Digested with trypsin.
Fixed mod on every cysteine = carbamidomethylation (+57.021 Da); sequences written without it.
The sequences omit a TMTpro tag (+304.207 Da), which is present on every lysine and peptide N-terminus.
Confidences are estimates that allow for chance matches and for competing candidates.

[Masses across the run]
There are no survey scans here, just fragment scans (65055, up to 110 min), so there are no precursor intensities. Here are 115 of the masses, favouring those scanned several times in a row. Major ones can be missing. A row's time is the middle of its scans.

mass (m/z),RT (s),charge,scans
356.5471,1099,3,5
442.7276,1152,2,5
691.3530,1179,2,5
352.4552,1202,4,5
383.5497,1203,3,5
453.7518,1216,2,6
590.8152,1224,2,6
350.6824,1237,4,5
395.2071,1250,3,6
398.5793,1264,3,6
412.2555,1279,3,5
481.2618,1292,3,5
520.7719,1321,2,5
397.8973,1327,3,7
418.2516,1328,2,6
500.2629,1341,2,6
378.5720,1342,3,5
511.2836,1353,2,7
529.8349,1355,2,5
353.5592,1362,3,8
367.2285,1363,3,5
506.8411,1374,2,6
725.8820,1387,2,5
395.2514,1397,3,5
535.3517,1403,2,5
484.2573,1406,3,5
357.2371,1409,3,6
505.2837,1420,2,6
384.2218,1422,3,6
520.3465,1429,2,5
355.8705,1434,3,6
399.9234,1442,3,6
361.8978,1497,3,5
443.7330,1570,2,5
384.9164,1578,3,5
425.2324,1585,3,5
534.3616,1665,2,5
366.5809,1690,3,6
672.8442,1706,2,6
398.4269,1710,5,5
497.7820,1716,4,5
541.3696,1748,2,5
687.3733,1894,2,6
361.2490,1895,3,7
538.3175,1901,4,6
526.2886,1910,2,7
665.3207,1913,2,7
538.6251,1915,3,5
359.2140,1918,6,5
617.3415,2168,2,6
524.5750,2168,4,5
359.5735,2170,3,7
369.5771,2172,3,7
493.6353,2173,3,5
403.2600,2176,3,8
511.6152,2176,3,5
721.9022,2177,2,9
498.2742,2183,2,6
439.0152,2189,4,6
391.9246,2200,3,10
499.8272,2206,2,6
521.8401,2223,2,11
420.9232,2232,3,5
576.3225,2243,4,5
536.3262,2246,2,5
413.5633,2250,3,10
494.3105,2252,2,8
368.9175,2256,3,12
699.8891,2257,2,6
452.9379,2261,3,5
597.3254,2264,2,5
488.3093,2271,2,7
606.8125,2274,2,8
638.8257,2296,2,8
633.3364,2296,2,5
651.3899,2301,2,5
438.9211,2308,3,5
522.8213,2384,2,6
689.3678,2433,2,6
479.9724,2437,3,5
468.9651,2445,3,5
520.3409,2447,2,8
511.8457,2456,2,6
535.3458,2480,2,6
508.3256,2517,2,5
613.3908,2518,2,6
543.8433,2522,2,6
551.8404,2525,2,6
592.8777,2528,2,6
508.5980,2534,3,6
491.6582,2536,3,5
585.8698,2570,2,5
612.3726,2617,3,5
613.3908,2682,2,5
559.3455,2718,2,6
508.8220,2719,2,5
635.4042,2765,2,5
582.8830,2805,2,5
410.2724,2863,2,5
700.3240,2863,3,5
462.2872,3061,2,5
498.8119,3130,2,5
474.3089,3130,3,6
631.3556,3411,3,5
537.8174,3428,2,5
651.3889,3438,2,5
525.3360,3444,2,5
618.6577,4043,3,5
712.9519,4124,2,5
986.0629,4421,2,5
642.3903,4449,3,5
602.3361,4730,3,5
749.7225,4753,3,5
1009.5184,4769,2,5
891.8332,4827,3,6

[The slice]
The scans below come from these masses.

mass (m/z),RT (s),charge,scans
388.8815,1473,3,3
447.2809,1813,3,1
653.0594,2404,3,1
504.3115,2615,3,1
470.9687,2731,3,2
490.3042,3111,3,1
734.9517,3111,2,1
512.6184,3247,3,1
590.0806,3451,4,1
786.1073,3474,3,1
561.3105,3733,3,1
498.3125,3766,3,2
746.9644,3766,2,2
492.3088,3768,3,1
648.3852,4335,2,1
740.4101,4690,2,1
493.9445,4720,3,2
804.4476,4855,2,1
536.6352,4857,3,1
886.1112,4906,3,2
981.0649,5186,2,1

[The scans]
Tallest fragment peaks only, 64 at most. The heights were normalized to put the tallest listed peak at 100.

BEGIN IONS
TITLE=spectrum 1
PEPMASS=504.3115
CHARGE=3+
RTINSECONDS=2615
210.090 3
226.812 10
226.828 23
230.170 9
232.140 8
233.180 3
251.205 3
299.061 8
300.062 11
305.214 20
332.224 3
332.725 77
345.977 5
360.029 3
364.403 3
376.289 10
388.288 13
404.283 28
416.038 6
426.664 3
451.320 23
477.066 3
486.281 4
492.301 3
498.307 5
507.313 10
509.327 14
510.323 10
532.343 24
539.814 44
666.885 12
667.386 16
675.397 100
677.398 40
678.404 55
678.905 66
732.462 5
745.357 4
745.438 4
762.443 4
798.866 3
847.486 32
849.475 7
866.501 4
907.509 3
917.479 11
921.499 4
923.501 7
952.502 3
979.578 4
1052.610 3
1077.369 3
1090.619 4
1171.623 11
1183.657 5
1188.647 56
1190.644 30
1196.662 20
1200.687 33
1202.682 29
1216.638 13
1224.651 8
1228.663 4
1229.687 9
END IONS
Peptide call: VQLSDGRK
Estimated confidence: 99%
Annotation: 451.320 y1 +K, 332.725 y3^2 +GR, 866.501 y5 +SD, 979.578 y6 +L, 404.283 b1 +V, 532.343 b2 +Q, 732.462 b4 +LS, 847.486 b5 +D, 762.443 y4-NH3, 849.475 y5-NH3, 1090.619 y7-NH3, 376.289 a1, 498.307 p-H2O^3, 305.214 cleaved tag

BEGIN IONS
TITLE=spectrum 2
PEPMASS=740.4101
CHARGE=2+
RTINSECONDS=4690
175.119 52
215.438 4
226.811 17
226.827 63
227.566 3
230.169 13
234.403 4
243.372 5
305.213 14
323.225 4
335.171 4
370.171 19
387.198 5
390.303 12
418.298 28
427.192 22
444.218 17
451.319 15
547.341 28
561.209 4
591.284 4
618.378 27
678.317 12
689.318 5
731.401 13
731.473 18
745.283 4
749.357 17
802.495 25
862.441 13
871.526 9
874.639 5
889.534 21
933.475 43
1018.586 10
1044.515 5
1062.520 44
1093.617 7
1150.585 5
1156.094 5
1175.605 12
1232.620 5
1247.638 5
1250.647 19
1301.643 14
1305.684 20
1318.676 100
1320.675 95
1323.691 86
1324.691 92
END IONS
Peptide call: LEALASFGPDR
Estimated confidence: 99%
Annotation: 175.119 y1 +R, 387.198 y3 +PD, 444.218 y4 +G, 591.284 y5 +F, 678.317 y6 +S, 749.357 y7 +A, 862.441 y8 +L, 933.475 y9 +A, 1062.520 y10 +E, 418.298 b1 +L, 547.341 b2 +E, 618.378 b3 +A, 802.495 b5 +LA, 889.534 b6 +S, 1093.617 b8 +FG, 1305.684 b10 +PD, 370.171 y3-NH3, 427.192 y4-NH3, 1044.515 y10-H2O, 871.526 b6-H2O, 1018.586 b7-H2O, 390.303 a1, 731.401 p-H2O^2, 305.213 cleaved tag

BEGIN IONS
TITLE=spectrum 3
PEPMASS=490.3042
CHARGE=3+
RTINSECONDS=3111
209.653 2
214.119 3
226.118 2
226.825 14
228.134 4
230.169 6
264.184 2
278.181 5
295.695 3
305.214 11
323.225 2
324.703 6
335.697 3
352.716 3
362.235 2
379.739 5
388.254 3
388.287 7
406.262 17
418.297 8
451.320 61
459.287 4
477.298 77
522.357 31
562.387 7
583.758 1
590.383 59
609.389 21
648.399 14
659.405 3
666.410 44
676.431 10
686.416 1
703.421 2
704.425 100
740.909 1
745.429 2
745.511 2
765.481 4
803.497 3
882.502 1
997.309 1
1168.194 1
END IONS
Peptide call: TALNVGSAK
Estimated confidence: 99%
Annotation: 451.320 y1 +K, 522.357 y2 +A, 609.389 y3 +S, 666.410 y4 +G, 765.481 y5 +V, 406.262 b1 +T, 477.298 b2 +A, 590.383 b3 +L, 704.425 b4 +N, 803.497 b5 +V, 648.399 y4-H2O, 324.703 y4-H2O^2, 459.287 b2-H2O, 686.416 b4-H2O, 562.387 a3, 676.431 a4, 214.119 int(NV), 228.134 int(LN), 305.214 cleaved tag

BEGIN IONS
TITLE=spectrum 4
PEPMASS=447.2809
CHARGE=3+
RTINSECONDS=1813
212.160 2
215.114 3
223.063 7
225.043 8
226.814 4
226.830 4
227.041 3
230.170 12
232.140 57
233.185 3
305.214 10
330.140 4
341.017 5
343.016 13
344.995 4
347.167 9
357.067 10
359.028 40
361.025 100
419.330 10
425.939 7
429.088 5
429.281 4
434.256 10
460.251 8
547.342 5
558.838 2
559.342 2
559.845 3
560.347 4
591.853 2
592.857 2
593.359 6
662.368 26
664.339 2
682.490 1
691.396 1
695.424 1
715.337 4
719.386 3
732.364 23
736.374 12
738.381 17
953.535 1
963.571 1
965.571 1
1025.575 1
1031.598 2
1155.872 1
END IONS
Peptide call: unassigned

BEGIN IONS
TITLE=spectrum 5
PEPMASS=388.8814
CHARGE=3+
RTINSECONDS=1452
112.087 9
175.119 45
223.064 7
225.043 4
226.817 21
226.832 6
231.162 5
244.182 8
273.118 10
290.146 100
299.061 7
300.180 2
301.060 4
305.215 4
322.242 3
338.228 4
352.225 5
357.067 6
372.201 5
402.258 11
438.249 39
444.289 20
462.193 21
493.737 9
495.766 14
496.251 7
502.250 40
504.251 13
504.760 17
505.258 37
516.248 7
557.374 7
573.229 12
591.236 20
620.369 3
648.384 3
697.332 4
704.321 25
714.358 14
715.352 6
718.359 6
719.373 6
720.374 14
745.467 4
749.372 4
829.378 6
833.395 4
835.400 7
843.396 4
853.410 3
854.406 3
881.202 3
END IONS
Peptide call: RIEGDDR
Estimated confidence: 95%
Annotation: 175.119 y1 +R, 290.146 y2 +D, 462.193 y4 +GD, 591.236 y5 +E, 704.321 y6 +I, 231.162 b1^2 +R, 352.225 b3^2 +IE, 438.249 b5^2 +GD, 495.766 b6^2 +D, 273.118 y2-NH3, 573.229 y5-H2O, 557.374 b2-NH3, 112.087 imm. R-NH3, 305.215 cleaved tag

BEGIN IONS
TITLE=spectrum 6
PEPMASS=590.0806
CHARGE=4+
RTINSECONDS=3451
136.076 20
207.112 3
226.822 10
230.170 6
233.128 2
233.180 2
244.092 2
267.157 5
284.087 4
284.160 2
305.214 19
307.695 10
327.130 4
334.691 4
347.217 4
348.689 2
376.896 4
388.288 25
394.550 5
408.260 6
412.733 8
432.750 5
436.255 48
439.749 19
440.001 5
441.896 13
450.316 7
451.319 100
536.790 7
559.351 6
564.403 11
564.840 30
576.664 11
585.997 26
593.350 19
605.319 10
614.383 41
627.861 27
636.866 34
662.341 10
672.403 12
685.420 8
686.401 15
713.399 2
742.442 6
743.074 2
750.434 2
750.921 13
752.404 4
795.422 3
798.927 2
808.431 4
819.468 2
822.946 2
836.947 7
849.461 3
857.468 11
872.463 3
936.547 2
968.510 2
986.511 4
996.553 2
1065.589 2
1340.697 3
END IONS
Peptide call: MPYKGSVEN[Deamidated]GAYK
Estimated confidence: 99%
Annotation: 451.319 y1 +K, 614.383 y2 +Y, 307.695 y2^2, 685.420 y3 +A, 742.442 y4 +G, 857.468 y5 +N[Deamidated], 986.511 y6 +E, 436.255 b1 +M, 564.840 b4^2 +PYK, 593.350 b5^2 +G, 636.866 b6^2 +S, 686.401 b7^2 +V, 750.921 b8^2 +E, 808.431 b9^2 +N[Deamidated], 836.947 b10^2 +G, 872.463 b11^2 +A, 627.861 b6-H2O^2, 408.260 a1, 244.092 int(N[Deamidated]GA), 936.547 int(PYKGSV), 136.076 imm. Y, 305.214 cleaved tag

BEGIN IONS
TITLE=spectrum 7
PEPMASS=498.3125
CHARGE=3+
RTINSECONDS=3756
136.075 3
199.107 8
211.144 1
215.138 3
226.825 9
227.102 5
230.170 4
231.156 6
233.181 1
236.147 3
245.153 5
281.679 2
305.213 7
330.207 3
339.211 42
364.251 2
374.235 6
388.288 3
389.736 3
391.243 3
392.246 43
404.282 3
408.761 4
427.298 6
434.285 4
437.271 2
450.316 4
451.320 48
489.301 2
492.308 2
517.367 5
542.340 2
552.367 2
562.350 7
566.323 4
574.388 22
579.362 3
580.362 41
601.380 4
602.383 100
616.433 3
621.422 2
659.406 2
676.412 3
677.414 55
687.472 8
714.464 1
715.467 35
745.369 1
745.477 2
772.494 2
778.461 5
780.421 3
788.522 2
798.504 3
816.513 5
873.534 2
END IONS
Peptide call: SPLLTPEK
Estimated confidence: 99%
Annotation: 451.320 y1 +K, 580.362 y2 +E, 677.414 y3 +P, 339.211 y3^2, 778.461 y4 +T, 389.736 y4^2, 392.246 b1 +S, 489.301 b2 +P, 602.383 b3 +L, 715.467 b4 +L, 816.513 b5 +T, 562.350 y2-H2O, 281.679 y2-H2O^2, 659.406 y3-H2O, 330.207 y3-H2O^2, 873.534 y5-H2O, 437.271 y5-H2O^2, 542.340 y7-H2O^2, 798.504 b5-H2O, 364.251 a1, 574.388 a3, 687.472 a4, 788.522 a5, 492.308 p-H2O^3, 199.107 int(TP), 211.144 int(PL), 215.138 int(LT), 227.102 int(PE), 305.213 cleaved tag

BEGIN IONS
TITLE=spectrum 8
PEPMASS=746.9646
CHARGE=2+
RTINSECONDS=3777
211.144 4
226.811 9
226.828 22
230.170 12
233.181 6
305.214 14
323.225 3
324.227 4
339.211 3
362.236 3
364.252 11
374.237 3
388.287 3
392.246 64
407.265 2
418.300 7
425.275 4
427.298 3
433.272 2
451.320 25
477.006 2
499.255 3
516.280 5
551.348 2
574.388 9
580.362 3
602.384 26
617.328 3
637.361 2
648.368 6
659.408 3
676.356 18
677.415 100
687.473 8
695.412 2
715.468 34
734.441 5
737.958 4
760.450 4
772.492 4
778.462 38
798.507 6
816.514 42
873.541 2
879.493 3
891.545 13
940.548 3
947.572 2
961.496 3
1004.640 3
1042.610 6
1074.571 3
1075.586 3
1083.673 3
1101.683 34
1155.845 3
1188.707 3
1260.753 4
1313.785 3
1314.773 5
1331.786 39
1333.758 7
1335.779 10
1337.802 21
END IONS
Same neutral mass as scan 7, in a different charge state and at about the same time. Recurring here: that scan's b1, b3, b4, b5, y1, y2, y3 and y4.
Peptide call: SPLLTPEK
Estimated confidence: 99%
Annotation: 451.320 y1 +K, 580.362 y2 +E, 677.415 y3 +P, 778.462 y4 +T, 891.545 y5 +L, 1004.640 y6 +L, 1101.683 y7 +P, 551.348 y7^2, 392.246 b1 +S, 602.384 b3 +PL, 715.468 b4 +L, 816.514 b5 +T, 1042.610 b7 +PE, 659.408 y3-H2O, 760.450 y4-H2O, 873.541 y5-H2O, 1083.673 y7-H2O, 798.507 b5-H2O, 364.252 a1, 574.388 a3, 687.473 a4, 737.958 p-H2O^2, 211.144 int(PL), 324.227 int(PLL), 425.275 int(PLLT), 305.214 cleaved tag

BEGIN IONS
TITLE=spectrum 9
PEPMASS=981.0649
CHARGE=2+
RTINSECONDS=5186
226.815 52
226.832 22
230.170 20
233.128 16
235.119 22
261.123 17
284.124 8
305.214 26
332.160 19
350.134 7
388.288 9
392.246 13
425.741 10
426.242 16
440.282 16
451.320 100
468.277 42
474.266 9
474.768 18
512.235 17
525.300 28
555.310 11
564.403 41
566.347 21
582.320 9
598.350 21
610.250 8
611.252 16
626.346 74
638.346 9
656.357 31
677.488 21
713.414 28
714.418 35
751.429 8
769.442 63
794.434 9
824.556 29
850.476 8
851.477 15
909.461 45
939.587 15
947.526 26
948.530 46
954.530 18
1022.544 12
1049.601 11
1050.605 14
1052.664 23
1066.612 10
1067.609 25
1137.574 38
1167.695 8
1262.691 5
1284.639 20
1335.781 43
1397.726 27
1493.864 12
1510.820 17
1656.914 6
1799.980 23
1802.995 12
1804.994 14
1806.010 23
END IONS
Peptide call: YGTPADIDFLIK
Estimated confidence: 99%
Annotation: 451.320 y1 +K, 564.403 y2 +I, 677.488 y3 +L, 824.556 y4 +F, 939.587 y5 +D, 1052.664 y6 +I, 1167.695 y7 +D, 1335.781 y9 +PA, 1493.864 y11 +GT, 468.277 b1 +Y, 525.300 b2 +G, 626.346 b3 +T, 794.434 b5 +PA, 909.461 b6 +D, 1022.544 b7 +I, 1137.574 b8 +D, 1284.639 b9 +F, 1397.726 b10 +L, 1510.820 b11 +I, 440.282 a1, 598.350 a3, 284.124 int(PAD), 512.235 int(PADID), 305.214 cleaved tag

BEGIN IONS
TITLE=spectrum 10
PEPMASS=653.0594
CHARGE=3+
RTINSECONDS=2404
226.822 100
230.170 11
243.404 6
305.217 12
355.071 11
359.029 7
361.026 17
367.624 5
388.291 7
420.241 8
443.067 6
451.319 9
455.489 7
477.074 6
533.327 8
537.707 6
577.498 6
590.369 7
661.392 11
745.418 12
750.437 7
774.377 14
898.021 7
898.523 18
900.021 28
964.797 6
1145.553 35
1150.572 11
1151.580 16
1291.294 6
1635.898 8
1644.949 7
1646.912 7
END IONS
Peptide call: DLNKQNQGK
Estimated confidence: 90%
Annotation: 451.319 y1 +K, 750.437 y4 +NQG, 420.241 b1 +D, 533.327 b2 +L, 661.392 b6^2, 745.418 b8-NH3^2, 305.217 cleaved tag

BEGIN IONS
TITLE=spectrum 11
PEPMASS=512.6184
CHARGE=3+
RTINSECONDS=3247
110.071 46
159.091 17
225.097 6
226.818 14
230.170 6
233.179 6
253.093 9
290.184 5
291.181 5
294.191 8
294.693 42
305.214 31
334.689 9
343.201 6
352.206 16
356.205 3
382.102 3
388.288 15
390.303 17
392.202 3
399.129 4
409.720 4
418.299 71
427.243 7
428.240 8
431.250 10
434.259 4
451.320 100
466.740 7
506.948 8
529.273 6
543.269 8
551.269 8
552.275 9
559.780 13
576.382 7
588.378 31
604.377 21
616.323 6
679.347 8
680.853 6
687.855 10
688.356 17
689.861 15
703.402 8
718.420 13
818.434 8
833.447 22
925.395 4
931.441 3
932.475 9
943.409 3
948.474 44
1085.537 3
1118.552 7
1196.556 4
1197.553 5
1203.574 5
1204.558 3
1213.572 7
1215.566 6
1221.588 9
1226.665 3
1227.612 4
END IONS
Peptide call: LWNDDHK
Estimated confidence: 99%
Annotation: 451.320 y1 +K, 588.378 y2 +H, 294.693 y2^2, 703.402 y3 +D, 352.206 y3^2, 818.434 y4 +D, 409.720 y4^2, 932.475 y5 +N, 466.740 y5^2, 1118.552 y6 +W, 559.780 y6^2, 418.299 b1 +L, 604.377 b2 +W, 718.420 b3 +N, 833.447 b4 +D, 948.474 b5 +D, 1085.537 b6 +H, 543.269 b6^2, 343.201 y3-H2O^2, 551.269 y6-NH3^2, 931.441 b5-NH3, 390.303 a1, 576.382 a2, 506.948 p-NH3^3, 225.097 int(DH-CO), 253.093 int(DH), 110.071 imm. H, 159.091 imm. W, 305.214 cleaved tag

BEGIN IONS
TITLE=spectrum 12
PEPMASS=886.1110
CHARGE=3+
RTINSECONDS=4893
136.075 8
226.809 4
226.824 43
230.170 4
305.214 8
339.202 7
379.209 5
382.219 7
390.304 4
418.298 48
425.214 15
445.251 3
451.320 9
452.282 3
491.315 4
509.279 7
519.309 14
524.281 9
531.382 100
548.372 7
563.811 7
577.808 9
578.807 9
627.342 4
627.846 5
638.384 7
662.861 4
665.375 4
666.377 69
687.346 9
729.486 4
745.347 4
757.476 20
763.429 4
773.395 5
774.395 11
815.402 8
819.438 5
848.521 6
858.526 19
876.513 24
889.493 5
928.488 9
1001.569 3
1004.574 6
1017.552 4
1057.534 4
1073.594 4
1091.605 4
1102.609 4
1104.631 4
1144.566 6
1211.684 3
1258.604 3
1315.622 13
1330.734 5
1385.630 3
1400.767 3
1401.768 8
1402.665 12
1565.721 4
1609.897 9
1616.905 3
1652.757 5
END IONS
Peptide call: S[Formyl]VFPIQSYSGNSELQYVSYR
Estimated confidence: 85%
Annotation: 425.214 y3 +SYR, 524.281 y4 +V, 687.346 y5 +Y, 815.402 y6 +Q, 928.488 y7 +L, 1057.534 y8 +E, 1144.566 y9 +S, 1258.604 y10 +N, 1315.622 y11 +G, 1402.665 y12 +S, 1565.721 y13 +Y, 1652.757 y14 +S, 519.309 b2 +S[Formyl]V, 666.377 b3 +F, 763.429 b4 +P, 876.513 b5 +I, 1004.574 b6 +Q, 1091.605 b7 +S, 1385.630 y12-NH3, 1073.594 b7-H2O, 491.315 a2, 638.384 a3, 848.521 a5, 339.202 int(PIQ), 136.075 imm. Y, 305.214 cleaved tag

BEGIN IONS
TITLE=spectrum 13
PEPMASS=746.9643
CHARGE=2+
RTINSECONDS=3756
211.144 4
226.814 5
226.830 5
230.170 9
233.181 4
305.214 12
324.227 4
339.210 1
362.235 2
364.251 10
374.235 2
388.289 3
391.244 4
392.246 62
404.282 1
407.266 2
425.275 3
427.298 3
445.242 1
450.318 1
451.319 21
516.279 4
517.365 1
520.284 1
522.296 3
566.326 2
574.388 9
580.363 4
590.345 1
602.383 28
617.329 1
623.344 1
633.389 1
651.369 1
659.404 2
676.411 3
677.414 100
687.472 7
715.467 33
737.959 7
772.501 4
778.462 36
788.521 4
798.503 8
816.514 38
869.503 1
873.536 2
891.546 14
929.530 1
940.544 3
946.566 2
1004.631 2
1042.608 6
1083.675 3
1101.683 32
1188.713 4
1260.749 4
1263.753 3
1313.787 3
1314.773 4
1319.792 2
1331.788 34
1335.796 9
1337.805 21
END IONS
Same precursor as scan 8 and at about the same time. Recurring here: that scan's b7, y1, y2, y3, y4, y5, y6 and y7.
Peptide call: SPLLTPEK
Estimated confidence: 99%
Annotation: 451.319 y1 +K, 580.363 y2 +E, 677.414 y3 +P, 778.462 y4 +T, 891.546 y5 +L, 1004.631 y6 +L, 1101.683 y7 +P, 392.246 b1 +S, 602.383 b3 +PL, 715.467 b4 +L, 816.514 b5 +T, 1042.608 b7 +PE, 659.404 y3-H2O, 873.536 y5-H2O, 1083.675 y7-H2O, 798.503 b5-H2O, 364.251 a1, 574.388 a3, 687.472 a4, 788.521 a5, 737.959 p-H2O^2, 211.144 int(PL), 324.227 int(PLL), 425.275 int(PLLT), 651.369 int(PLLTPE), 305.214 cleaved tag

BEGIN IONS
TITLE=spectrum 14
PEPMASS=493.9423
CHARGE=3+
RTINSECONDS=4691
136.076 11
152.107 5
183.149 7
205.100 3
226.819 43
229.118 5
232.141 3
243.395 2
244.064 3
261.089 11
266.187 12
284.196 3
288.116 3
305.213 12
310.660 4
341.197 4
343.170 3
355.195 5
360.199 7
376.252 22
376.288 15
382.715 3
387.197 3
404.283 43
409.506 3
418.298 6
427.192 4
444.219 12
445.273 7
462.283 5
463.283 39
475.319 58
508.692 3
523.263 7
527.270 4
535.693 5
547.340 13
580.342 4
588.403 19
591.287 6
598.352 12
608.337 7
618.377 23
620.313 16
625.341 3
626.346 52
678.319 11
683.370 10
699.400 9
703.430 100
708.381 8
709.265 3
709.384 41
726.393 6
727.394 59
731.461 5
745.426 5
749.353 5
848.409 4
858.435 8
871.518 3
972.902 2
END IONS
The same neutral mass as scan 2, at another charge and at about the same time. Recurring here: that scan's b1, b2, b3, y3, y4, y5, y6 and y7.
Peptide call: LEALASFGPDR
Estimated confidence: 90%
Annotation: 387.197 y3 +PDR, 444.219 y4 +G, 591.287 y5 +F, 678.319 y6 +S, 749.353 y7 +A, 418.298 b1 +L, 547.340 b2 +E, 618.377 b3 +A, 731.461 b4 +L, 427.192 y4-NH3, 871.518 b6-H2O, 305.213 cleaved tag

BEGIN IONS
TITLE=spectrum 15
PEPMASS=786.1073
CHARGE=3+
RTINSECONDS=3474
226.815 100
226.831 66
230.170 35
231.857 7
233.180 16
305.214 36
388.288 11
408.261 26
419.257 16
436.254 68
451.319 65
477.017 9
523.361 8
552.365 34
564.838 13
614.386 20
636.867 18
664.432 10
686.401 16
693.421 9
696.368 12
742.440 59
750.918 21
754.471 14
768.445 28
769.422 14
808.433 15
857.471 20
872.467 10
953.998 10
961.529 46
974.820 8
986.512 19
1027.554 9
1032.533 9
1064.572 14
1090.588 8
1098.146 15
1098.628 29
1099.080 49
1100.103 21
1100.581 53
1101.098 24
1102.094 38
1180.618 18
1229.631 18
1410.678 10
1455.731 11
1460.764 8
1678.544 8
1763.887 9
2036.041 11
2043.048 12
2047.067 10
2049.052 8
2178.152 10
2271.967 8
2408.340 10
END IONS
Relative to scan 6, this peptide measures about 0.99 Da lighter. The peaks in common include scan 6's b1, b4^2, b6^2, b7^2, b8^2, y1, y2 and y4.
Peptide call: MPYKGSVENGAYK
Estimated confidence: 99%
Annotation: 451.319 y1 +K, 614.386 y2 +Y, 742.440 y4 +GA, 436.254 b1 +M, 696.368 b3 +PY, 564.838 b4^2 +K, 636.867 b6^2 +GS, 686.401 b7^2 +V, 750.918 b8^2 +E, 408.261 a1, 693.421 int(PYK), 305.214 cleaved tag

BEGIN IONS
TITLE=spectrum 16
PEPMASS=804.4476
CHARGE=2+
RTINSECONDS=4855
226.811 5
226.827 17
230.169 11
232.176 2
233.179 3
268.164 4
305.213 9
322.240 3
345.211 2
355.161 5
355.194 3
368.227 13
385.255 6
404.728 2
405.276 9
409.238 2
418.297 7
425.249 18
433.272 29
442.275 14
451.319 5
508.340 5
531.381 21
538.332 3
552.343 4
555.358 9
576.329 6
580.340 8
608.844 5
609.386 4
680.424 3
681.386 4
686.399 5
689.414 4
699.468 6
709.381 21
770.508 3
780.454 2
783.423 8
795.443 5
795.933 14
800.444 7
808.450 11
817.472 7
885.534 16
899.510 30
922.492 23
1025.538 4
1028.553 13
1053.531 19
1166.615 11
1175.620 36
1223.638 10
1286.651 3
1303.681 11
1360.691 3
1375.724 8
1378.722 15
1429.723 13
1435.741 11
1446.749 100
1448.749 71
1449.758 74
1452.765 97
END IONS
Peptide call: QFEVNMLGPLR
Estimated confidence: 99%
Annotation: 385.255 y3 +PLR, 442.275 y4 +G, 555.358 y5 +L, 686.399 y6 +M, 800.444 y7 +N, 899.510 y8 +V, 1028.553 y9 +E, 1175.620 y10 +F, 433.272 b1 +Q, 580.340 b2 +F, 709.381 b3 +E, 808.450 b4 +V, 922.492 b5 +N, 1053.531 b6 +M, 1166.615 b7 +L, 1223.638 b8 +G, 368.227 y3-NH3, 425.249 y4-NH3, 538.332 y5-NH3, 405.276 a1, 552.343 a2, 681.386 a3, 780.454 a4, 1025.538 a6, 795.443 p-H2O^2, 795.933 p-NH3^2, 268.164 int(LGP), 305.213 cleaved tag
Likely co-fragmented peptide: EAAIQVSNVAIFNAATGK (3+, m/z 804.80): 451.319 y1, 508.340 y2, 576.329 b3, 609.386 y3, 680.424 y4, 689.414 b4, 817.472 b5

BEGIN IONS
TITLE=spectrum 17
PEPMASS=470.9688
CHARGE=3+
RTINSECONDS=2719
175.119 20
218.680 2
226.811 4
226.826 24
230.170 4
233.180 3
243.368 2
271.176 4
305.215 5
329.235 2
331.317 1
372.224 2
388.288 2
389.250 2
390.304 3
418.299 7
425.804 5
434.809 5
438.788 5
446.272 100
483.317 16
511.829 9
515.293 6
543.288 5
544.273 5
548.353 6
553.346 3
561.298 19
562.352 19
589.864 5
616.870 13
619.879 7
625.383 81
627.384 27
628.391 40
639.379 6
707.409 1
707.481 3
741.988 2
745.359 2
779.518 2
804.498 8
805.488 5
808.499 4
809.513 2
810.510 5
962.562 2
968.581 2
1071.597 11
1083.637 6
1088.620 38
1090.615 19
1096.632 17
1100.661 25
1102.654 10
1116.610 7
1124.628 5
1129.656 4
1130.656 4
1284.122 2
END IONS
Peptide call: IKN[Deamidated]GTLR
Estimated confidence: 99%
Annotation: 175.119 y1 +R, 389.250 y3 +TL, 446.272 y4 +G, 561.298 y5 +N[Deamidated], 418.299 b1 +I, 425.804 b2^2 +K, 483.317 b3^2 +N[Deamidated], 511.829 b4^2 +G, 562.352 b5^2 +T, 271.176 y2-NH3, 372.224 y3-NH3, 543.288 y5-H2O, 544.273 y5-NH3, 553.346 b5-H2O^2, 390.304 a1, 305.215 cleaved tag

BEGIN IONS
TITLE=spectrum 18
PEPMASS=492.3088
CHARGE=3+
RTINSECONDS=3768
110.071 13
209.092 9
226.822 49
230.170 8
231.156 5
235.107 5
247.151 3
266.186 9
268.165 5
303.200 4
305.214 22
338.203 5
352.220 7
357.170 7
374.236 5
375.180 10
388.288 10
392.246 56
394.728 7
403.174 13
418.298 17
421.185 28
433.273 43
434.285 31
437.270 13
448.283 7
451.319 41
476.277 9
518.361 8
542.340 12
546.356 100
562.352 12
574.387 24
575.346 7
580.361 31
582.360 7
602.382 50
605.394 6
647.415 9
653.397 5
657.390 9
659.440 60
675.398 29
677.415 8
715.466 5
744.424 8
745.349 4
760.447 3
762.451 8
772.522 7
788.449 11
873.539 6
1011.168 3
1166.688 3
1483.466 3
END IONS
Compared with scan 13, this peptide measures about 18.01 Da lighter. The peaks in common include scan 13's b1, b3, b4, y1, y2 and y3. Shifted by that mass: that scan's y4 to 760.447, y5 to 873.539.
Peptide call: SPLLT[Dehydrated]PEK
Estimated confidence: 90%
Annotation: 451.319 y1 +K, 580.361 y2 +E, 677.415 y3 +P, 760.447 y4 +T[Dehydrated], 873.539 y5 +L, 437.270 y5^2, 542.340 y7^2 +PL, 392.246 b1 +S, 602.382 b3 +PL, 715.466 b4 +L, 562.352 y2-H2O, 574.387 a3, 305.214 cleaved tag

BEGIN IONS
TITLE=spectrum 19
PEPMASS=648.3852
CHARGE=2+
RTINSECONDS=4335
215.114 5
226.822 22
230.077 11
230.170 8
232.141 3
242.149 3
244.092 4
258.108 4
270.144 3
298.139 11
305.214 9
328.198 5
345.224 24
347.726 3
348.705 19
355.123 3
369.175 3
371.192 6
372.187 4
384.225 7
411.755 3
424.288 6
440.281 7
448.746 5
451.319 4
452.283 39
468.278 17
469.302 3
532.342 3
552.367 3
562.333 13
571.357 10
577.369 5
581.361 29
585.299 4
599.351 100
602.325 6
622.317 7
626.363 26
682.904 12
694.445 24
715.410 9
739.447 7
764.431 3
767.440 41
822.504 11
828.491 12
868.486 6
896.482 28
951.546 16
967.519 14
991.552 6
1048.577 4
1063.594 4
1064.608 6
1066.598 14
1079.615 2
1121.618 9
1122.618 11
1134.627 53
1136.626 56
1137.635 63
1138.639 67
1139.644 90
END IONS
Peptide call: YLIQELGR
Estimated confidence: 99%
Annotation: 232.141 y2 +GR, 345.224 y3 +L, 602.325 y5 +QE, 715.410 y6 +I, 828.491 y7 +L, 468.278 b1 +Y, 581.361 b2 +L, 694.445 b3 +I, 822.504 b4 +Q, 951.546 b5 +E, 215.114 y2-NH3, 328.198 y3-NH3, 585.299 y5-NH3, 440.281 a1, 305.214 cleaved tag

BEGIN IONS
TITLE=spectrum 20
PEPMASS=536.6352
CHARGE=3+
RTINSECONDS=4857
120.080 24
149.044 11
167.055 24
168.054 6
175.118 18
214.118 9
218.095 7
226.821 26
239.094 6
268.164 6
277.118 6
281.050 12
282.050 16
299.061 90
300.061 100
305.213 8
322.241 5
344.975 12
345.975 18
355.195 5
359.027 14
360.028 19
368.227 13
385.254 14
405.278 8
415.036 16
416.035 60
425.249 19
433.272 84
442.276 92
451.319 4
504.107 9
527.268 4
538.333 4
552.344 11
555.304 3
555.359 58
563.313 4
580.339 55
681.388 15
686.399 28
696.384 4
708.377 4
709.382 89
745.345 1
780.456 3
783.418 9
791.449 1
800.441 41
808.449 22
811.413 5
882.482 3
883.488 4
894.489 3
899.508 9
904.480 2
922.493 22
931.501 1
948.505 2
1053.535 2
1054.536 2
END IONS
Same neutral mass as scan 16, at another charge and at about the same time. Recurring here: scan 16's b5, b6, y3, y4, y5, y6, y7 and y8.
Peptide call: QFEVNMLGPLR
Estimated confidence: 99%
Annotation: 175.118 y1 +R, 385.254 y3 +PL, 442.276 y4 +G, 555.359 y5 +L, 686.399 y6 +M, 800.441 y7 +N, 899.508 y8 +V, 433.272 b1 +Q, 580.339 b2 +F, 709.382 b3 +E, 808.449 b4 +V, 922.493 b5 +N, 1053.535 b6 +M, 368.227 y3-NH3, 425.249 y4-NH3, 538.333 y5-NH3, 783.418 y7-NH3, 882.482 y8-NH3, 563.313 b2-NH3, 904.480 b5-H2O, 405.278 a1, 552.344 a2, 681.388 a3, 780.456 a4, 214.118 int(VN), 268.164 int(LGP), 277.118 int(FE), 120.080 imm. F, 305.213 cleaved tag, 1054.536 b6 13C

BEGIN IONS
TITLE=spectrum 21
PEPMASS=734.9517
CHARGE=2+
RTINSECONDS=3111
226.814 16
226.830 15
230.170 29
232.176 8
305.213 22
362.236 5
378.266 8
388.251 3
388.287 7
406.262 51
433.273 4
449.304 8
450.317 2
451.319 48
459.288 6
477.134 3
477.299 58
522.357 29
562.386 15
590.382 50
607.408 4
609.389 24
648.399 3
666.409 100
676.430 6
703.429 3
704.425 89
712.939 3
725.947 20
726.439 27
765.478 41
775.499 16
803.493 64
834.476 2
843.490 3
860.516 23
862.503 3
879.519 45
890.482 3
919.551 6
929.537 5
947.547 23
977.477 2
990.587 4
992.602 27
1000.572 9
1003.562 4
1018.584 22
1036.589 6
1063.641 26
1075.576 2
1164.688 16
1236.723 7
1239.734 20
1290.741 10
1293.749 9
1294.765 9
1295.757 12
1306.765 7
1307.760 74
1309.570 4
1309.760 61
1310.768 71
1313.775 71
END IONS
Same neutral mass as scan 3, at another charge and at about the same time. The peaks in common include that scan's b3, b4, b5, y1, y2, y3, y4 and y5.
Peptide call: TALNVGSAK
Estimated confidence: 99%
Annotation: 451.319 y1 +K, 522.357 y2 +A, 609.389 y3 +S, 666.409 y4 +G, 765.478 y5 +V, 879.519 y6 +N, 992.602 y7 +L, 1063.641 y8 +A, 406.262 b1 +T, 477.299 b2 +A, 590.382 b3 +L, 704.425 b4 +N, 803.493 b5 +V, 860.516 b6 +G, 947.547 b7 +S, 1018.584 b8 +A, 648.399 y4-H2O, 459.288 b2-H2O, 843.490 b6-NH3, 929.537 b7-H2O, 1000.572 b8-H2O, 378.266 a1, 449.304 a2, 562.386 a3, 676.430 a4, 775.499 a5, 919.551 a7, 990.587 a8, 725.947 p-H2O^2, 726.439 p-NH3^2, 305.213 cleaved tag

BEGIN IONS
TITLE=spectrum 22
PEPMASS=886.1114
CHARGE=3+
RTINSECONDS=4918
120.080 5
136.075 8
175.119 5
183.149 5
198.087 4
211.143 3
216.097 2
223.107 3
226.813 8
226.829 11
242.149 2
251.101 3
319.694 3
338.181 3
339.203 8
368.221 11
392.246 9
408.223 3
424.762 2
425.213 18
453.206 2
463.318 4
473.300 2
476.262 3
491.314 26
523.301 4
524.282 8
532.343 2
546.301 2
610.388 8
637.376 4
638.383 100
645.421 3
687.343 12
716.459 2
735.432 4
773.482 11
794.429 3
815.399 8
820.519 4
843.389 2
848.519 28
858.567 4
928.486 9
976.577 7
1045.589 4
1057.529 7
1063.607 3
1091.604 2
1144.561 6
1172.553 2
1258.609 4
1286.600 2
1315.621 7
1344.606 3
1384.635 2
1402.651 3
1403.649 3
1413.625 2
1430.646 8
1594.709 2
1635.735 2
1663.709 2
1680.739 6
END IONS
Same precursor as scan 12 and at about the same time. A modification may sit on another residue here, which would move the fragments between the two sites. Shared peaks include scan 12's y4, y5, y6, y7, y8, y9, y10 and y11.
Peptide call: SVFPIQSYS[Formyl]GNSELQYVSYR
Estimated confidence: 70%
Next best: SVFPIQS[Formyl]YSGNSELQYVSYR (15%)
The fragments leave the site open.
Annotation (best match): 175.119 y1 +R, 338.181 y2 +Y, 425.213 y3 +S, 524.282 y4 +V, 687.343 y5 +Y, 815.399 y6 +Q, 928.486 y7 +L, 1057.529 y8 +E, 1144.561 y9 +S, 1258.609 y10 +N, 1315.621 y11 +G, 1430.646 y12 +S[Formyl], 1680.739 y14 +SY, 392.246 b1 +S, 491.314 b2 +V, 638.383 b3 +F, 735.432 b4 +P, 848.519 b5 +I, 976.577 b6 +Q, 1063.607 b7 +S, 1413.625 y12-NH3, 1663.709 y14-NH3, 473.300 b2-H2O, 1045.589 b7-H2O, 463.318 a2, 610.388 a3, 820.519 a5, 183.149 int(PI-CO), 198.087 int(QS-H2O), 211.143 int(PI), 216.097 int(QS), 223.107 int(SY-CO), 242.149 int(IQ), 251.101 int(SY), 339.203 int(PIQ), 120.080 imm. F, 136.075 imm. Y

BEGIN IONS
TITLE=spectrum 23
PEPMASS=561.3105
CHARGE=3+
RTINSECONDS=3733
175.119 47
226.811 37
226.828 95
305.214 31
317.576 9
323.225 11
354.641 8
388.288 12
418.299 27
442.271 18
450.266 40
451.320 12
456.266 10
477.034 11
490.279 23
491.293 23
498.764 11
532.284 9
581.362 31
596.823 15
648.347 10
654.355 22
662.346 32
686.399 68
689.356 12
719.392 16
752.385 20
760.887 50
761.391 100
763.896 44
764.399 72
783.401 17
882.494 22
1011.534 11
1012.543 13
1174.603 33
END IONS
Peptide call: WYEGRPVMIAR
Estimated confidence: 99%
Annotation: 175.119 y1 +R, 490.279 y4 +MIA, 686.399 y6 +PV, 450.266 y8^2 +GR, 491.293 b1 +W, 654.355 b2 +Y, 783.401 b3 +E, 498.764 b5^2 +GR, 596.823 b7^2 +PV, 662.346 b8^2 +M, 882.494 y8-NH3, 1011.534 y9-NH3, 1174.603 y10-NH3, 305.214 cleaved tag, 1012.543 y9-NH3 13C

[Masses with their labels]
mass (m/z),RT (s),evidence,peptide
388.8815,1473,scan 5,RIEGDDR
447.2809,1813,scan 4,not assigned
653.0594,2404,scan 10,DLNKQNQGK
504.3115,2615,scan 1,VQLSDGRK
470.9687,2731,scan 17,IKN[Deamidated]GTLR
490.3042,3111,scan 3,TALNVGSAK
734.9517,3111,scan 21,TALNVGSAK
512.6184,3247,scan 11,LWNDDHK
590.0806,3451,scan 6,MPYKGSVEN[Deamidated]GAYK
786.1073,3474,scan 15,MPYKGSVENGAYK
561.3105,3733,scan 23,WYEGRPVMIAR
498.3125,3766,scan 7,SPLLTPEK
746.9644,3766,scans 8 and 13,SPLLTPEK
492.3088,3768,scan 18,SPLLT[Dehydrated]PEK
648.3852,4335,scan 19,YLIQELGR
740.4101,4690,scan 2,LEALASFGPDR
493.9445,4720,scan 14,LEALASFGPDR
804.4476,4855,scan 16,QFEVNMLGPLR
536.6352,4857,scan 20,QFEVNMLGPLR
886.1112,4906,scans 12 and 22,S[Formyl]VFPIQSYSGNSELQYVSYR
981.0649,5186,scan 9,YGTPADIDFLIK